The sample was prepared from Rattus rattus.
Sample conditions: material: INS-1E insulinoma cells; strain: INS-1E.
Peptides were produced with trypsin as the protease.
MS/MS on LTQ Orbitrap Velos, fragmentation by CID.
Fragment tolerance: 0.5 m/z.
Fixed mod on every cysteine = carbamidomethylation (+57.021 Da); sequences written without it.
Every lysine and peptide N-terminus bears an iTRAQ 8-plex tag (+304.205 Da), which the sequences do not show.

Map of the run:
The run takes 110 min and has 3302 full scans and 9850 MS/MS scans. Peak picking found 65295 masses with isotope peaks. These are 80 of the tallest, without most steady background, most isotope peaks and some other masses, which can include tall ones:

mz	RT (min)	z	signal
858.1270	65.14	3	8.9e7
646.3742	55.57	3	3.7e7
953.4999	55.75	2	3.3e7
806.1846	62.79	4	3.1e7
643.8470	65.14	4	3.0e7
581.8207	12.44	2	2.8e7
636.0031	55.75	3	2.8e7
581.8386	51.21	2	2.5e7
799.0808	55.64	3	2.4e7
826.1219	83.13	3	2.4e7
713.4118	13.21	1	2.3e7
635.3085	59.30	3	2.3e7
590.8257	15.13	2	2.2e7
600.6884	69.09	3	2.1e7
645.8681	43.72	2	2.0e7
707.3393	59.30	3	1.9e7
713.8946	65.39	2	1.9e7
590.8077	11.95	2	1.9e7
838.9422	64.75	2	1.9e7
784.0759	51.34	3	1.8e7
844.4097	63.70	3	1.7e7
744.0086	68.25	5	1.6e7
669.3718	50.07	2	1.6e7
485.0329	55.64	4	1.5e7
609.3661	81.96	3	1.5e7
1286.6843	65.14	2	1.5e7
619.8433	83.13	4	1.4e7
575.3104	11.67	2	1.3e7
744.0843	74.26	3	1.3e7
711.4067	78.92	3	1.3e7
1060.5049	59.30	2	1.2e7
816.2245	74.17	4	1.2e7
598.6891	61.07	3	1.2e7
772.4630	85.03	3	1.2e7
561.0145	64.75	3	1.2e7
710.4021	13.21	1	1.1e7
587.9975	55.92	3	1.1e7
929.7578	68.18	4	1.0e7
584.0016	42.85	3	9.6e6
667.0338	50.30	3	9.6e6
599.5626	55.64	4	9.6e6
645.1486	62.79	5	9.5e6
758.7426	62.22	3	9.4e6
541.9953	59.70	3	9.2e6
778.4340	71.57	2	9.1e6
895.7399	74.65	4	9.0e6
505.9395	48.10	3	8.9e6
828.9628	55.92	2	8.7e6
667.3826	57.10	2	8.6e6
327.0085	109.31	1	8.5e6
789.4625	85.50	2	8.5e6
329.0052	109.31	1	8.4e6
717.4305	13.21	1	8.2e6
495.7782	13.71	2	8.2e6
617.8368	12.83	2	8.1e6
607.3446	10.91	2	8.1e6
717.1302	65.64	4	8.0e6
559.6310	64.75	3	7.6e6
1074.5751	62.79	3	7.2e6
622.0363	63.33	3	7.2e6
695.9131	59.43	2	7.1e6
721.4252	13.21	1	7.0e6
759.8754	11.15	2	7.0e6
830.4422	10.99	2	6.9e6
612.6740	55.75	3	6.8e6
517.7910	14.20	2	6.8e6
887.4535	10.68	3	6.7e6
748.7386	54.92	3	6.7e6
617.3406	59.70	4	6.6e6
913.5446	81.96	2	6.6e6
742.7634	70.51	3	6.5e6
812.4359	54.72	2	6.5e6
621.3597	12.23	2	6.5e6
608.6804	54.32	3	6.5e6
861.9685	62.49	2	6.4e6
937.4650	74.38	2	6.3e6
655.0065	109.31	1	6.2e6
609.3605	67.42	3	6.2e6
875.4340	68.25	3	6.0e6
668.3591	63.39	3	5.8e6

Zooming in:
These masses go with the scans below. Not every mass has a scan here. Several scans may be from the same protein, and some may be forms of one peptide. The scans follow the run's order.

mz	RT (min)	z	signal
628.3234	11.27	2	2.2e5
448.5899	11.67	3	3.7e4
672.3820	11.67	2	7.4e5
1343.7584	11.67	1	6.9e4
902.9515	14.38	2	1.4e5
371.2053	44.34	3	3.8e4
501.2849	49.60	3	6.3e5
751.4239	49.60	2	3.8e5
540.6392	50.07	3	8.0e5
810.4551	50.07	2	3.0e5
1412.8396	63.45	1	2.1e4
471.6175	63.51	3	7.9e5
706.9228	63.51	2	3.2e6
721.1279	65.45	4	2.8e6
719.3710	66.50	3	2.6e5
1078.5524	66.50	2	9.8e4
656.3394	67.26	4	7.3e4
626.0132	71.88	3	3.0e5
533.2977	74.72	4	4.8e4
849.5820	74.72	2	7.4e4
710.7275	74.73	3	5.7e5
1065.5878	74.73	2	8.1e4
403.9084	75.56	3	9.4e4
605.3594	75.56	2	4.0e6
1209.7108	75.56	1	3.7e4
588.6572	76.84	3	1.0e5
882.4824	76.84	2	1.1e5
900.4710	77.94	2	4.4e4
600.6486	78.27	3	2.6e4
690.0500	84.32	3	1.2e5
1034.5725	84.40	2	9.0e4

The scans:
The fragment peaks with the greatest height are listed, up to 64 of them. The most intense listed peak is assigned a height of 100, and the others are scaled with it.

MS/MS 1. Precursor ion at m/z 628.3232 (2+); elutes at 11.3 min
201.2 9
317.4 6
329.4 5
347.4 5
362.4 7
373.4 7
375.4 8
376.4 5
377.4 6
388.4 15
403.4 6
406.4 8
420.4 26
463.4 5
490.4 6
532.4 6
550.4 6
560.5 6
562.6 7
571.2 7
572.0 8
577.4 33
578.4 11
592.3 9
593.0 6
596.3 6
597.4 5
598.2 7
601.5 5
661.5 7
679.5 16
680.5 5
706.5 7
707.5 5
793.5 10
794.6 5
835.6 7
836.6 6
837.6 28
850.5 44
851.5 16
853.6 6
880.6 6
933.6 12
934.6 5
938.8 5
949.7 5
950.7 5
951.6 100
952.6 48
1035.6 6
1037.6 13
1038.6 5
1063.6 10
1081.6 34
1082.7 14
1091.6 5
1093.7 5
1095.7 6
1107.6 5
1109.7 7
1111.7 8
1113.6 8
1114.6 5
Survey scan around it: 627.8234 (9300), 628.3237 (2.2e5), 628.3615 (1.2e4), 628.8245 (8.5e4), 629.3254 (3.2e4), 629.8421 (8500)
Labelled peaks:
ion	m/z
y3 +IDR	403.4
y4 +S	490.4
y5 +S	577.4
y6 +E	706.5
y7 +S	793.5
y8 +G	850.5
b1 +T	406.4
b2 +G	463.4
b3 +S	550.4
b4 +E	679.5
b6 +SS	853.6
b8 +ID	1081.6
y5-NH3	560.5
y7-H2O^2	388.4
b3-H2O	532.4
b4-H2O	661.5
b6-H2O	835.6
b8-H2O	1063.6
y5 iso1	578.4
b4 iso1	680.5
y7 iso1	794.6
y8 iso1	851.5
b8 iso1	1082.7
Suggested sequence: TGSESSIDR
How sure: very high
Lower-ranked matches: -
From: Coatomer subunit gamma-1 (Copg1, Q4AEF8, Rattus norvegicus)

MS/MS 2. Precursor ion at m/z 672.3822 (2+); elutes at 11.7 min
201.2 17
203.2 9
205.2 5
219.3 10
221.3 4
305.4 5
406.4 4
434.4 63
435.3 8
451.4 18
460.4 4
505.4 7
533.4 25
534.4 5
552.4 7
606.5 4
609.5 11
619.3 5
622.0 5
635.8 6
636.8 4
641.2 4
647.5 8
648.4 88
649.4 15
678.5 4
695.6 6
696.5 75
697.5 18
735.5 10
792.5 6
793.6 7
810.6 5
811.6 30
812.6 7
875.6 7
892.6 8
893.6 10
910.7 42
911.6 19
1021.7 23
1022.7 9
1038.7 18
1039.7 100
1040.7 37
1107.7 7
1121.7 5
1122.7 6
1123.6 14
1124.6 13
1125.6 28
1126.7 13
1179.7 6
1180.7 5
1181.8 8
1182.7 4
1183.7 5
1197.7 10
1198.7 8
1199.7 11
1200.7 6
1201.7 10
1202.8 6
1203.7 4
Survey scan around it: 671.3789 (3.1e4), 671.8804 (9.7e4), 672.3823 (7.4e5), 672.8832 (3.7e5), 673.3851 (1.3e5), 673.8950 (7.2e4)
Labelled peaks:
ion	m/z
y1 +K	451.4
y2 +T	552.4
y3 +G	609.5
y4 +S	696.5
y5 +D	811.6
y6 +V	910.7
b1 +E	434.4
b2 +V	533.4
b3 +D	648.4
b4 +S	735.5
b5 +G	792.5
b6 +T	893.6
y4-H2O	678.5
y5-H2O	793.6
y6-H2O	892.6
b6-H2O	875.6
a2	505.4
b1 iso1	435.3
b3 iso1	649.4
y4 iso1	697.5
y5 iso1	812.6
y6 iso1	911.6
Suggested sequence: EVDSGTK
How sure: very high
Lower-ranked matches: -
From: LIM domain-containing protein 2 (Limd2, Q4KM31, Rattus norvegicus)

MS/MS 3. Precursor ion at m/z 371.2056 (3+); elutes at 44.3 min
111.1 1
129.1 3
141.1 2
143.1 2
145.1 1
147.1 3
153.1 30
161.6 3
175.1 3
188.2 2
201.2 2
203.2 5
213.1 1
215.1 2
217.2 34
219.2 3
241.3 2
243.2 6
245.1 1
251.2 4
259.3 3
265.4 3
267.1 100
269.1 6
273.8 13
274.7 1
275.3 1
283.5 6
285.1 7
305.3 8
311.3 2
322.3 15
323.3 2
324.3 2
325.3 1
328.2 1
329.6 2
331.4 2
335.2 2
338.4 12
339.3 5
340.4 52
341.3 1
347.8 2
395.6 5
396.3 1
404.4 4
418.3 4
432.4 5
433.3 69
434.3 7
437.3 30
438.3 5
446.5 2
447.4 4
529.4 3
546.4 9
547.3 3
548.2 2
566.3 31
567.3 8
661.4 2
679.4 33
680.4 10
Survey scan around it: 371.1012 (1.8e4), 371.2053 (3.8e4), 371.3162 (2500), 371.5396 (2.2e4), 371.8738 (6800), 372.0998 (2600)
Labelled peaks: none made
Suggested sequence: not identified

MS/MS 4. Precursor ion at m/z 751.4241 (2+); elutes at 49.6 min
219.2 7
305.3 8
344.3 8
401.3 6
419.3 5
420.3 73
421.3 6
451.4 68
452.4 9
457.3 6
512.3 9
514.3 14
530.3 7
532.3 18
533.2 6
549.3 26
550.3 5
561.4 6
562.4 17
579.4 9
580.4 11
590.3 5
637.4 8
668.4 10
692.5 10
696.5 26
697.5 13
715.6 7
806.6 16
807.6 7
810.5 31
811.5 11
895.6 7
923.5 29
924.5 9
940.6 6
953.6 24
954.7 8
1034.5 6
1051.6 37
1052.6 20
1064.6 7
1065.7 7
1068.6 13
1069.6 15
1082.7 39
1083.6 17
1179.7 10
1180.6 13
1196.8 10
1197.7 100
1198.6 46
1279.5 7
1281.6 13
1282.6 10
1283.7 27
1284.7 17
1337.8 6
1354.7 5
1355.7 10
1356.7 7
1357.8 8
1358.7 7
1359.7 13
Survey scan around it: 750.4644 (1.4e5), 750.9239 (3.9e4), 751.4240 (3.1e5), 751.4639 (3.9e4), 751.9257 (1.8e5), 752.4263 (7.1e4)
Labelled peaks:
ion	m/z
y1 +K	451.4
y2 +Q	579.4
y3 +L	692.5
y4 +N	806.6
y5 +F	953.6
y6 +E	1082.7
b1 +D	420.3
b2 +E	549.3
b3 +F	696.5
b4 +N	810.5
b5 +L	923.5
b6 +Q	1051.6
y2-H2O	561.4
y2-NH3	562.4
y6-H2O	1064.6
y6-NH3	1065.7
b2-NH3	532.3
b6-NH3	1034.5
a3	668.4
a5	895.6
b1 iso1	421.3
y1 iso1	452.4
b2-NH3 iso1	533.2
b2 iso1	550.3
b3 iso1	697.5
y4 iso1	807.6
b4 iso1	811.5
b5 iso1	924.5
y5 iso1	954.7
b6 iso1	1052.6
y6 iso1	1083.6
Suggested sequence: DEFNLQK
How sure: very high
Lower-ranked matches: -
From: ER membrane protein complex subunit 1 (Emc1, A0A8I5ZYA8, Rattus norvegicus)

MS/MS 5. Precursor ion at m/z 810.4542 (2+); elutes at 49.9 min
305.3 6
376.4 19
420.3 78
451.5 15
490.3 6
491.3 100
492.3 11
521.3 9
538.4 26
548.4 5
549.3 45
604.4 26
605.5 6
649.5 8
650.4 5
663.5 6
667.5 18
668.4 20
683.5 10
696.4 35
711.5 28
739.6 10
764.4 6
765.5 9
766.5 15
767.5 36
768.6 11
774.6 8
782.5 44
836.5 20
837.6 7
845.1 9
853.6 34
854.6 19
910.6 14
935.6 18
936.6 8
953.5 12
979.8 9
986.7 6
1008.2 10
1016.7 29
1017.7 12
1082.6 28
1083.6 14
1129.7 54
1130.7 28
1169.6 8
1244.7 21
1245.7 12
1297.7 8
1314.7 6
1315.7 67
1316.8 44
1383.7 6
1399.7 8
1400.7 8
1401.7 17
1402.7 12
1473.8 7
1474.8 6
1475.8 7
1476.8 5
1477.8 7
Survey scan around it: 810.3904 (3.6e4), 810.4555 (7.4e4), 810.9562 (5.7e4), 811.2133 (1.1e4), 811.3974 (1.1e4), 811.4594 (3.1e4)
Labelled peaks:
ion	m/z
y1 +K	451.5
y2 +S	538.4
y3 +E	667.5
y4 +V	766.5
y5 +S	853.6
y6 +Y	1016.7
y7 +L	1129.7
y8 +D	1244.7
b1 +A	376.4
b2 +D	491.3
b3 +L	604.4
b4 +Y	767.5
b6 +SV	953.5
b7 +E	1082.6
b8 +S	1169.6
y2-NH3	521.3
y3-H2O	649.5
b6-H2O	935.6
b5-H2O or y5-NH3	836.5
b2 iso1	492.3
b3 iso1	605.5
b4 iso1	768.6
y6 iso1	1017.7
b7 iso1	1083.6
y7 iso1	1130.7
y8 iso1	1245.7
Suggested sequence: ADLYSVESK
How sure: very high
Lower-ranked matches: -
From: Omega-amidase NIT2 (Nit2, Q497B0, Rattus norvegicus)

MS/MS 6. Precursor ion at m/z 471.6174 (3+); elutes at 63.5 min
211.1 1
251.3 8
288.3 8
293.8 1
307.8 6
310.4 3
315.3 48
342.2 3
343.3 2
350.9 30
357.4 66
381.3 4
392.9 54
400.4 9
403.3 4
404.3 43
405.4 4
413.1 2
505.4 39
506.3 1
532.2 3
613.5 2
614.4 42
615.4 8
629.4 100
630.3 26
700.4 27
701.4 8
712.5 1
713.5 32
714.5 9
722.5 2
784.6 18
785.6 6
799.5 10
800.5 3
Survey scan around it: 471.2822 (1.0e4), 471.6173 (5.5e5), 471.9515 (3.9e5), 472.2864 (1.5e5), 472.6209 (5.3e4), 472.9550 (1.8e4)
Labelled peaks:
ion	m/z
y2 +LR	288.3
y3 +D	403.3
y4 +E	532.2
y5 +P	629.4
y5^2	315.3
y6 +A	700.4
y6^2	350.9
y7 +V	799.5
y7^2	400.4
y9^2 +PL	505.4
b1 +V	404.3
b3 +PL	614.4
b4 +V	713.5
b4^2	357.4
b5 +A	784.6
b5^2	392.9
b1 iso1	405.4
b3 iso1	615.4
y5 iso1	630.3
y6 iso1	701.4
b4 iso1	714.5
b5 iso1	785.6
y7 iso1	800.5
Suggested sequence: VPLVAPEDLR
How sure: very high
Lower-ranked matches: -
From: Protein arginine N-methyltransferase 5 (Prmt5, A6KGU5, Rattus norvegicus)

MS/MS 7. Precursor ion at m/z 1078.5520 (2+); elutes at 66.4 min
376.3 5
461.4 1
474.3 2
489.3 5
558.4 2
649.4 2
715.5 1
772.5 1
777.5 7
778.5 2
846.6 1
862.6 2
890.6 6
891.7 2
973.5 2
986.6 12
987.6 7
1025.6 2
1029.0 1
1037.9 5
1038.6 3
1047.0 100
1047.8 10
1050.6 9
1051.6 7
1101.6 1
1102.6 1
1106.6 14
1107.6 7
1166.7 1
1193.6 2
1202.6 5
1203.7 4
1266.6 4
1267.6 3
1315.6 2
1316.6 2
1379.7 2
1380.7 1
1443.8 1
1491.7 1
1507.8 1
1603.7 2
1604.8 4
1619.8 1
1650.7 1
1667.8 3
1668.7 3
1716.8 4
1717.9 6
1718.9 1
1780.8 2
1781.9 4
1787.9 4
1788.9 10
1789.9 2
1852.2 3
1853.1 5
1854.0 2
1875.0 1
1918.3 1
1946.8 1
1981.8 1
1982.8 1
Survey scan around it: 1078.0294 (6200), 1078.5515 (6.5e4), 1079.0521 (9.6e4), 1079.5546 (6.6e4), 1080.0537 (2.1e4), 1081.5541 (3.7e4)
Labelled peaks:
ion	m/z
y4	474.3
y6 +LQ	715.5
y9 +STM[+15.9949]	1050.6
y11 +TD	1266.6
y14 +CQI	1667.8
y15 +L	1780.8
b1 +A	376.3
b2 +L	489.3
b3 +C	649.4
b4 +Q	777.5
b5 +I	890.6
b7 +TD	1106.6
b14	1853.1
a2	461.4
b4 iso1	778.5
b5 iso1	891.7
y9 iso1	1051.6
b7 iso1	1107.6
y11 iso1	1267.6
y14 iso1	1668.7
b14 iso1	1854.0
Suggested sequence: ALCQITDSTM[+15.9949]LQAVER
How sure: very high
Lower-ranked matches: -
From: Coatomer subunit gamma-1 (Copg1, Q4AEF8, Rattus norvegicus)

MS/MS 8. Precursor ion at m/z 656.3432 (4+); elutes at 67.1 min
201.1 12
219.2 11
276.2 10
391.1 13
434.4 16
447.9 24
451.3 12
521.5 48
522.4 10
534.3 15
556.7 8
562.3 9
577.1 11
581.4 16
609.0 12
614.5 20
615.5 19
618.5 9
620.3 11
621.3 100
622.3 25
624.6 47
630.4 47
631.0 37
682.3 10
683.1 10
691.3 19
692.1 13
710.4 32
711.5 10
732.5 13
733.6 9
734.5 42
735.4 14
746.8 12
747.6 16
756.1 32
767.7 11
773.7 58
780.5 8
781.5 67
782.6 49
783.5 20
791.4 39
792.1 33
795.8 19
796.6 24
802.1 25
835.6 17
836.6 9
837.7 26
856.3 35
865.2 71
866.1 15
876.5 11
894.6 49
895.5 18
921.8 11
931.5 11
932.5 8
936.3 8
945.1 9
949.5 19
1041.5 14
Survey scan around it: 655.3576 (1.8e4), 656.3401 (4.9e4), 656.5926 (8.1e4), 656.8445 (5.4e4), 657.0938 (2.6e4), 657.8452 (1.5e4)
Labelled peaks:
ion	m/z
y2 +TR	276.2
y4 +EE	534.3
y5 +S	621.3
y6 +L	734.5
y8 +NT	949.5
y10^2 +EK	756.1
y11^2 +A	791.4
y12^2 +M[+15.9949]	865.2
y13^2 +L	921.8
b1 +E	434.4
b2 +F	581.4
b3 +E	710.4
b4 +A	781.5
b6 +LM[+15.9949]	1041.5
b9^2 +AEK	837.7
b11^2 +NT	945.1
b5-H2O	876.5
b5 or b10^2	894.6
y5 iso1	622.3
b3 iso1	711.5
y6 iso1	735.4
Suggested sequence: EFEALM[+15.9949]AEKNTLSEETR
How sure: very high
Lower-ranked matches: -
From: Golgin B1 (Golgb1, G3V6A8, Rattus norvegicus)

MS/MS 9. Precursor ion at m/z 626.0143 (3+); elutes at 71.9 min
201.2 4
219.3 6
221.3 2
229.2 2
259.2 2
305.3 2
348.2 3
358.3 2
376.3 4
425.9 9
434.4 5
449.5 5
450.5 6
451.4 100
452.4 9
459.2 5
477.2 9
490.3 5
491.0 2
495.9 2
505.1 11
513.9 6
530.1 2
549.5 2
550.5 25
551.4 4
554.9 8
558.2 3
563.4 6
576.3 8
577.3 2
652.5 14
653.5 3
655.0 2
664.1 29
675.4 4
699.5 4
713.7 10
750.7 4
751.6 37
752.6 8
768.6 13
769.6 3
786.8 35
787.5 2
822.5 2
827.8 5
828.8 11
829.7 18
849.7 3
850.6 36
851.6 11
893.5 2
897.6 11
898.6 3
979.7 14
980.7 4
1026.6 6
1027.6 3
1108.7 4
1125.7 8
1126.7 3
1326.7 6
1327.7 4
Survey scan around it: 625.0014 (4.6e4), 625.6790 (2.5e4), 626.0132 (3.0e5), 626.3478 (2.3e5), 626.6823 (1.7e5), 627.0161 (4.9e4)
Labelled peaks:
ion	m/z
y1 +K	451.4
y2 +V	550.5
y3 +W[+31.9898]	768.6
y4 +E	897.6
y4^2	449.5
y5 +E	1026.6
y5^2	513.9
y6 +V	1125.7
y6^2	563.4
b3 +EAF	652.5
b4 +V	751.6
b5 +V	850.6
b5^2	425.9
b6 +E	979.7
b6^2	490.3
b7 +E	1108.7
b8 +W[+31.9898]	1326.7
b8^2	664.1
b9^2 +V	713.7
y5-H2O^2	505.1
y1 iso1	452.4
y2 iso1	551.4
b3 iso1	653.5
b4 iso1	752.6
y3 iso1	769.6
b5 iso1	851.6
y4 iso1	898.6
b6 iso1	980.7
y5 iso1	1027.6
y6 iso1	1126.7
b8 iso1	1327.7
Suggested sequence: EAFVVEEW[+31.9898]VK
How sure: high
Lower-ranked matches: -
From: Coatomer subunit beta' (Copb2, O35142, Rattus norvegicus)

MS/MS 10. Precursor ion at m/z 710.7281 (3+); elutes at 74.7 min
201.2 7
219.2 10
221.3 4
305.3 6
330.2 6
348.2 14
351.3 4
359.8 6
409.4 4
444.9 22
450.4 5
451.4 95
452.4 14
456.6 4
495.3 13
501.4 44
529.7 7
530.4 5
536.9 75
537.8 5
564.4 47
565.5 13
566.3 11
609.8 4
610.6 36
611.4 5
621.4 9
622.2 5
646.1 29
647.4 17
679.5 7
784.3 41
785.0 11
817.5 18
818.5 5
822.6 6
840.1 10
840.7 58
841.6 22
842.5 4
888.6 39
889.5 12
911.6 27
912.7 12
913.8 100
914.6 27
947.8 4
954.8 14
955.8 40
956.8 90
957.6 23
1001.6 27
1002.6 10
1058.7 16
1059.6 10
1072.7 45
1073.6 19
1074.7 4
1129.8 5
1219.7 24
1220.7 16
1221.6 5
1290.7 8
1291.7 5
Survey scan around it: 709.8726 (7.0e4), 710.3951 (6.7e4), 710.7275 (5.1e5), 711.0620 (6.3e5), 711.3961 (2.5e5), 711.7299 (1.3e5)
Labelled peaks:
ion	m/z
y1 +K	451.4
y2 +L	564.4
y5 +AEM[+15.9949]	911.6
y6 +F	1058.7
y7 +A	1129.8
b3 +SND	621.4
b5 +PV	817.5
b6 +A	888.6
b6^2	444.9
b7 +L	1001.6
b7^2	501.4
b8 +A	1072.7
b8^2	536.9
b9 +F	1219.7
b9^2	610.6
b10 +A	1290.7
b10^2	646.1
b12^2 +EM[+15.9949]	784.3
b13^2 +L	840.7
y4-H2O	822.6
y1 iso1	452.4
b3 iso1	622.2
b5 iso1	818.5
b6 iso1	889.5
y5 iso1	912.7
b7 iso1	1002.6
y6 iso1	1059.6
b8 iso1	1073.6
b9 iso1	1220.7
b10 iso1	1291.7
Suggested sequence: SNDPVALAFAEM[+15.9949]LK
How sure: very high
Lower-ranked matches: -
From: Tropomodulin-2 (Tmod2, P70566, Rattus norvegicus)

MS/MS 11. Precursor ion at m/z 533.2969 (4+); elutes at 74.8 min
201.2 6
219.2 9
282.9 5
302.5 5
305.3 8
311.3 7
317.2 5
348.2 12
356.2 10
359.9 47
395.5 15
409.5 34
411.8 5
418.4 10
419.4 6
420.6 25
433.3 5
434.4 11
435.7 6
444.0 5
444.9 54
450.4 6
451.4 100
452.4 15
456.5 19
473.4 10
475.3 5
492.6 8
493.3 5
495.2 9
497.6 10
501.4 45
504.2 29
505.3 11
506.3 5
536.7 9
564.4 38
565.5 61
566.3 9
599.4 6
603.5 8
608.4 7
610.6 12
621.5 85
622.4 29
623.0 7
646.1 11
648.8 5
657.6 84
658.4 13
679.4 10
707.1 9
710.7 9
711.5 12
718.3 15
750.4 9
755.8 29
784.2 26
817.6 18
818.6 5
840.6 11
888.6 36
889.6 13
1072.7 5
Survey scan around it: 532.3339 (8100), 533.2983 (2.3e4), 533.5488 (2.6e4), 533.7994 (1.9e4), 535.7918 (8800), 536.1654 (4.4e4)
Same neutral mass as scan 10, in a different charge state and at about the same time. Shared peaks include scan 10's b6^2, b7^2, b8, b9^2, b10^2, b12^2, y1 and y2.
Labelled peaks:
ion	m/z
y1 +K	451.4
y2 +L	564.4
y2^2	282.9
y3 +M[+15.9949]	711.5
y5^2 +AE	456.5
y7^2 +AF	565.5
y9^2 +AL	657.6
y10^2 +V	707.1
y11^2 +P	755.8
b3 +SND	621.5
b4 +P	718.3
b4^2	359.9
b5 +V	817.6
b5^2	409.5
b6 +A	888.6
b6^2	444.9
b7^2 +L	501.4
b8 +A	1072.7
b9^2 +F	610.6
b10^2 +A	646.1
b11^2 +E	710.7
b12^2 +M[+15.9949]	784.2
y1-H2O	433.3
y1-NH3	434.4
b3-H2O	603.5
b7-H2O^2	492.6
y4 or b13^2	840.6
y1 iso1	452.4
b3 iso1	622.4
b5 iso1	818.6
b6 iso1	889.6
Suggested sequence: SNDPVALAFAEM[+15.9949]LK
How sure: very high
Lower-ranked matches: -
From: Tropomodulin-2 (Tmod2, P70566, Rattus norvegicus)

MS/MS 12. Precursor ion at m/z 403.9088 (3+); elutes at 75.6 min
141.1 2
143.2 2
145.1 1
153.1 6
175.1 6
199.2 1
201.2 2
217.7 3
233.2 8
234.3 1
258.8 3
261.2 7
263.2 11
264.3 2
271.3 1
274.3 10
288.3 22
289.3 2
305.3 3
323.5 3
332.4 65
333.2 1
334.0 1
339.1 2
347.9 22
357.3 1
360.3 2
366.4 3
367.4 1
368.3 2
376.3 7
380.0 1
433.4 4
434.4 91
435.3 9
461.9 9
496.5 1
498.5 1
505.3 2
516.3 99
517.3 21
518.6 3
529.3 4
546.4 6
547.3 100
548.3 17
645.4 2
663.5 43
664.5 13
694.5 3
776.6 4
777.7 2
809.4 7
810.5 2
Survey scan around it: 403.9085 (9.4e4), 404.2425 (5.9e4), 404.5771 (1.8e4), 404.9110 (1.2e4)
Labelled peaks:
ion	m/z
y1 +R	175.1
y2 +I	288.3
y3^2 +L	201.2
y4 +D	516.3
y4^2	258.8
y5 +F	663.5
y5^2	332.4
y6 +I	776.6
b1 +E	434.4
b2 +I	547.3
b2^2	274.3
b3 +F	694.5
b3^2	347.9
b4 +D	809.4
b5^2 +L	461.9
b2-H2O	529.3
b1 iso1	435.3
y4 iso1	517.3
b2 iso1	548.3
y5 iso1	664.5
y6 iso1	777.7
b4 iso1	810.5
Suggested sequence: EIFDLIR
How sure: very high
Lower-ranked matches: -
From: Cytosolic iron-sulfur assembly component 2B (Ciao2b, D3Z8Q7, Rattus norvegicus)

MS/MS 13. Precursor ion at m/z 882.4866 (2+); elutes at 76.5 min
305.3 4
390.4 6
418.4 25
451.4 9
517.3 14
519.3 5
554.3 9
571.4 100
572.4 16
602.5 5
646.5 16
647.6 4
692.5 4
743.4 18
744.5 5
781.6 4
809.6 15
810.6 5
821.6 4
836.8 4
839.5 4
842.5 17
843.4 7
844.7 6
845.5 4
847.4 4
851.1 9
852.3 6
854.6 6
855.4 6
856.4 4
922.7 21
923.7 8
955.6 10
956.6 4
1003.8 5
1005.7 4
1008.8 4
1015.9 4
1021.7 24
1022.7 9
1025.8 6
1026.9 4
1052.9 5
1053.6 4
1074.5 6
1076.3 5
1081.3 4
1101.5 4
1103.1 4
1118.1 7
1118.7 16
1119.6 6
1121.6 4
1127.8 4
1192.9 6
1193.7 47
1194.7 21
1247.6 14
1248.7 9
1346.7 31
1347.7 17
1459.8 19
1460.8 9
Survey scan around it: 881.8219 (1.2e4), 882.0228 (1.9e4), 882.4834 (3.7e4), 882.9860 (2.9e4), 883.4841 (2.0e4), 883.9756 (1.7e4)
Labelled peaks:
ion	m/z
y5	571.4
y7 +GD	743.4
y8 +V	842.5
y9 +L	955.6
y10 +Y	1118.7
y11 +E	1247.6
y12 +V	1346.7
b1 +I	418.4
b2 +V	517.3
b3 +E	646.5
b4 +Y	809.6
b5 +L	922.7
b6 +V	1021.7
b8 +GD	1193.7
y5-NH3	554.3
b6-H2O	1003.8
a1	390.4
a4	781.6
y5 iso1	572.4
b3 iso1	647.6
y7 iso1	744.5
b4 iso1	810.6
y8 iso1	843.4
b5 iso1	923.7
y9 iso1	956.6
b6 iso1	1022.7
y10 iso1	1119.6
b8 iso1	1194.7
y11 iso1	1248.7
Suggested sequence: IVEYLVGDGPQNR
How sure: high
Lower-ranked matches: -
From: Endoplasmic reticulum junction formation protein lunapark (Lnpk, A6HMC2, Rattus norvegicus)

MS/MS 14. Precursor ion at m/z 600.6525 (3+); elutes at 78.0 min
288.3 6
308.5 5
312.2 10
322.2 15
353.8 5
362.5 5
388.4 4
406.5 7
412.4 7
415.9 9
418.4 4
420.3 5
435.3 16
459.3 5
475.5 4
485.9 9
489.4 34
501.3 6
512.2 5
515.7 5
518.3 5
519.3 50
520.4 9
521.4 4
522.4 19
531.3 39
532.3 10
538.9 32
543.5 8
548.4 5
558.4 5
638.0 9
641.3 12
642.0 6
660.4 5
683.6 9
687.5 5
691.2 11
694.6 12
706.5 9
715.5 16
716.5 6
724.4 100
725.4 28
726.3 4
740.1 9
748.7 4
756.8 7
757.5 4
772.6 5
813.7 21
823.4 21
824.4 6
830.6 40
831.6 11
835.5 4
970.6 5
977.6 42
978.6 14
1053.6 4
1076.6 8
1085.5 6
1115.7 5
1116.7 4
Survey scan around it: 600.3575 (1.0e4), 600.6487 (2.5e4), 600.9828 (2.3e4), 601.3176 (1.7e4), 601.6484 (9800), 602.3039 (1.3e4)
Labelled peaks:
ion	m/z
y2 +M[+15.9949]R	322.2
y3 +L	435.3
y5 +EC	724.4
y6 +V	823.4
y6^2	412.4
y7 +F	970.6
y7^2	485.9
y8 +D	1085.5
y8^2	543.5
y10^2 +PV	641.3
b2 +TL	519.3
b4 +PV	715.5
b5 +D	830.6
b5^2	415.9
b6 +F	977.6
b6^2	489.4
b7 +V	1076.6
b7^2	538.9
b9^2 +EC	683.6
b10^2 +L	740.1
b11^2 +M[+15.9949]	813.7
b2-H2O	501.3
b2 iso1	520.4
b4 iso1	716.5
y5 iso1	725.4
y6 iso1	824.4
b5 iso1	831.6
b6 iso1	978.6
Suggested sequence: TLPVDFVECLM[+15.9949]R
How sure: high
Lower-ranked matches: -
From: Formin-like 3 (Fmnl3, A0A8I6A3S6, Rattus norvegicus)

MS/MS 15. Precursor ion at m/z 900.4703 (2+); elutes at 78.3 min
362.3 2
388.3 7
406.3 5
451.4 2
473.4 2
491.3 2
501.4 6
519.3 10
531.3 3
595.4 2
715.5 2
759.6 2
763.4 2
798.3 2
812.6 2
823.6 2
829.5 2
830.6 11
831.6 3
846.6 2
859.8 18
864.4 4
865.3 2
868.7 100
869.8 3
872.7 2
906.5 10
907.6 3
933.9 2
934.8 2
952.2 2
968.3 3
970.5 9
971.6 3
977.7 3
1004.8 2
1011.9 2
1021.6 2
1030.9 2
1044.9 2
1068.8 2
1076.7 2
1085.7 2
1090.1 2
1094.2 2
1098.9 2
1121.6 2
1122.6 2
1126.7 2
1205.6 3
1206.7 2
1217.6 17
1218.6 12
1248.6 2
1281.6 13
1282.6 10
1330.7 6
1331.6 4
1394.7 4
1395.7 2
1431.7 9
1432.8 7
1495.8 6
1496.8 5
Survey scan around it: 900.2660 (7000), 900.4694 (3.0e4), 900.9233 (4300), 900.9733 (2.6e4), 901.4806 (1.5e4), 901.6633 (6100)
Same neutral mass as scan 14, at another charge and at about the same time. Shared peaks include that scan's b2, b4, b5, b6 and y7.
Labelled peaks:
ion	m/z
y7	970.5
y10 +PVD	1281.6
y11 +L	1394.7
b1 +T	406.3
b2 +L	519.3
b4 +PV	715.5
b5 +D	830.6
b6 +F	977.7
b8 +VE	1205.6
b2-H2O	501.4
b5-H2O	812.6
a2	491.3
b5 iso1	831.6
y7 iso1	971.6
b8 iso1	1206.7
y10 iso1	1282.6
y11 iso1	1395.7
Suggested sequence: TLPVDFVECLM[+15.9949]R
How sure: very high
Lower-ranked matches: -
From: Formin-like 3 (Fmnl3, A0A8I6A3S6, Rattus norvegicus)

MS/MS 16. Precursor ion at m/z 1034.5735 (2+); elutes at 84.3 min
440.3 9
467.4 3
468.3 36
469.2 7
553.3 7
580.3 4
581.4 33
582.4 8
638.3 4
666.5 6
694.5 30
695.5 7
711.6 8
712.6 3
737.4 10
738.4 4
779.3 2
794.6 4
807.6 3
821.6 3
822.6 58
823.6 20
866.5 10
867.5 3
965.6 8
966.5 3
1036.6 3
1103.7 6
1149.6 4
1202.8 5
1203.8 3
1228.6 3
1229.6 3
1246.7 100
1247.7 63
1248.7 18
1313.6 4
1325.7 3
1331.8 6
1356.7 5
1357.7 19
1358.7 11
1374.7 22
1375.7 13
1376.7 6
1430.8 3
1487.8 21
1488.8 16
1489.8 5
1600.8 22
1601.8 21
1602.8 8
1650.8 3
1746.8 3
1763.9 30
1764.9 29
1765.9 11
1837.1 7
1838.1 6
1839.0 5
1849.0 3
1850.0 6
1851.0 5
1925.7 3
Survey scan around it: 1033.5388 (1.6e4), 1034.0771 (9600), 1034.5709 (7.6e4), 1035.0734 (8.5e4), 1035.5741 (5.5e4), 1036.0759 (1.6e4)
Labelled peaks:
ion	m/z
y6	638.3
y7 +V	737.4
y8 +E	866.5
y9 +V	965.6
y10 +A	1036.6
y11 +I	1149.6
y12 +P	1246.7
y13 +Q	1374.7
y14 +L	1487.8
y15 +L	1600.8
b1 +Y	468.3
b2 +L	581.4
b3 +L	694.5
b4 +Q	822.6
b7 +PIA	1103.7
b8 +V	1202.8
b9 +E	1331.8
b10 +V	1430.8
b14	1837.1
y12-H2O	1228.6
y13-H2O	1356.7
y13-NH3	1357.7
a1	440.3
a2	553.3
a3	666.5
a4	794.6
b1 iso1	469.2
b2 iso1	582.4
b3 iso1	695.5
y7 iso1	738.4
b4 iso1	823.6
y8 iso1	867.5
y9 iso1	966.5
b8 iso1	1203.8
y12 iso1	1247.7
y13-NH3 iso1	1358.7
y13 iso1	1375.7
y14 iso1	1488.8
y15 iso1	1601.8
b14 iso1	1838.1
Suggested sequence: YLLQPIAVEVFSGDGR
How sure: very high
Lower-ranked matches: -
From: WD repeat and FYVE domain-containing protein 3 (Wdfy3, A0A8I6A7K7, Rattus norvegicus)

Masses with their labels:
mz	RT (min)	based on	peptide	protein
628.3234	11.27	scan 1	TGSESSIDR	Copg1
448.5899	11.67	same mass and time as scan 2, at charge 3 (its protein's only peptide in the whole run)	EVDSGTK	Limd2 (rests on one peptide)
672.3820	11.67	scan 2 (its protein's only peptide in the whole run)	EVDSGTK	Limd2 (rests on one peptide)
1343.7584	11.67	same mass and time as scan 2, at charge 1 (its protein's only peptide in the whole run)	EVDSGTK	Limd2 (rests on one peptide)
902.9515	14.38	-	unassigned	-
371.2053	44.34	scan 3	unassigned	-
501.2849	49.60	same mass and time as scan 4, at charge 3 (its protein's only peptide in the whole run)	DEFNLQK	Emc1 (rests on one peptide)
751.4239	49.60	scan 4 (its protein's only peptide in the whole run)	DEFNLQK	Emc1 (rests on one peptide)
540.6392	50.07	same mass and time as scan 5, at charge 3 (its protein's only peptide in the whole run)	ADLYSVESK	Nit2 (rests on one peptide)
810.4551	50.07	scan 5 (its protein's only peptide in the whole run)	ADLYSVESK	Nit2 (rests on one peptide)
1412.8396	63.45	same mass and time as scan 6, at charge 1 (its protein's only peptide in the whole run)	VPLVAPEDLR	Prmt5 (rests on one peptide)
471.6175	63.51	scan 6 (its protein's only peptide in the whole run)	VPLVAPEDLR	Prmt5 (rests on one peptide)
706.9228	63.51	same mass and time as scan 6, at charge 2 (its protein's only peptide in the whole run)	VPLVAPEDLR	Prmt5 (rests on one peptide)
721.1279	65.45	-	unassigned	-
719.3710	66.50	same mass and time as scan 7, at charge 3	ALCQITDSTM[+15.9949]LQAVER	Copg1
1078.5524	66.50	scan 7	ALCQITDSTM[+15.9949]LQAVER	Copg1
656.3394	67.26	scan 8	EFEALM[+15.9949]AEKNTLSEETR	Golgb1
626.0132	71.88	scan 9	EAFVVEEW[+31.9898]VK	Copb2
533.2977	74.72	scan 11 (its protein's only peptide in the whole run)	SNDPVALAFAEM[+15.9949]LK	Tmod2 (rests on one peptide)
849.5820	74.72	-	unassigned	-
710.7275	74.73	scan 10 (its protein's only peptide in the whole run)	SNDPVALAFAEM[+15.9949]LK	Tmod2 (rests on one peptide)
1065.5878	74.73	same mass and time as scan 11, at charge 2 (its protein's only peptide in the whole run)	SNDPVALAFAEM[+15.9949]LK	Tmod2 (rests on one peptide)
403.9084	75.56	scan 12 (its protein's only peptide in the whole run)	EIFDLIR	Ciao2b (rests on one peptide)
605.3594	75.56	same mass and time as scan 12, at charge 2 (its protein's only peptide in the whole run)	EIFDLIR	Ciao2b (rests on one peptide)
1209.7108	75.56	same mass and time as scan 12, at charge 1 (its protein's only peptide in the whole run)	EIFDLIR	Ciao2b (rests on one peptide)
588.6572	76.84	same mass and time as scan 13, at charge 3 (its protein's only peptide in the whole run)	IVEYLVGDGPQNR	Lnpk (rests on one peptide)
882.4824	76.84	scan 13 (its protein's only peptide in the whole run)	IVEYLVGDGPQNR	Lnpk (rests on one peptide)
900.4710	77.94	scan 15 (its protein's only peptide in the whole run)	TLPVDFVECLM[+15.9949]R	Fmnl3 (rests on one peptide)
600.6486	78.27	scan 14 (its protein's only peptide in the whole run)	TLPVDFVECLM[+15.9949]R	Fmnl3 (rests on one peptide)
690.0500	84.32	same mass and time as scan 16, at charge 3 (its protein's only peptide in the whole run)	YLLQPIAVEVFSGDGR	Wdfy3 (rests on one peptide)
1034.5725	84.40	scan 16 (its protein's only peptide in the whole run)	YLLQPIAVEVFSGDGR	Wdfy3 (rests on one peptide)

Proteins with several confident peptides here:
- Scans 1 and 7: 2 peptides of Coatomer subunit gamma-1 (Copg1, Q4AEF8, Rattus norvegicus). These scans cover residues 127-142 and 351-359 of its 874 residues.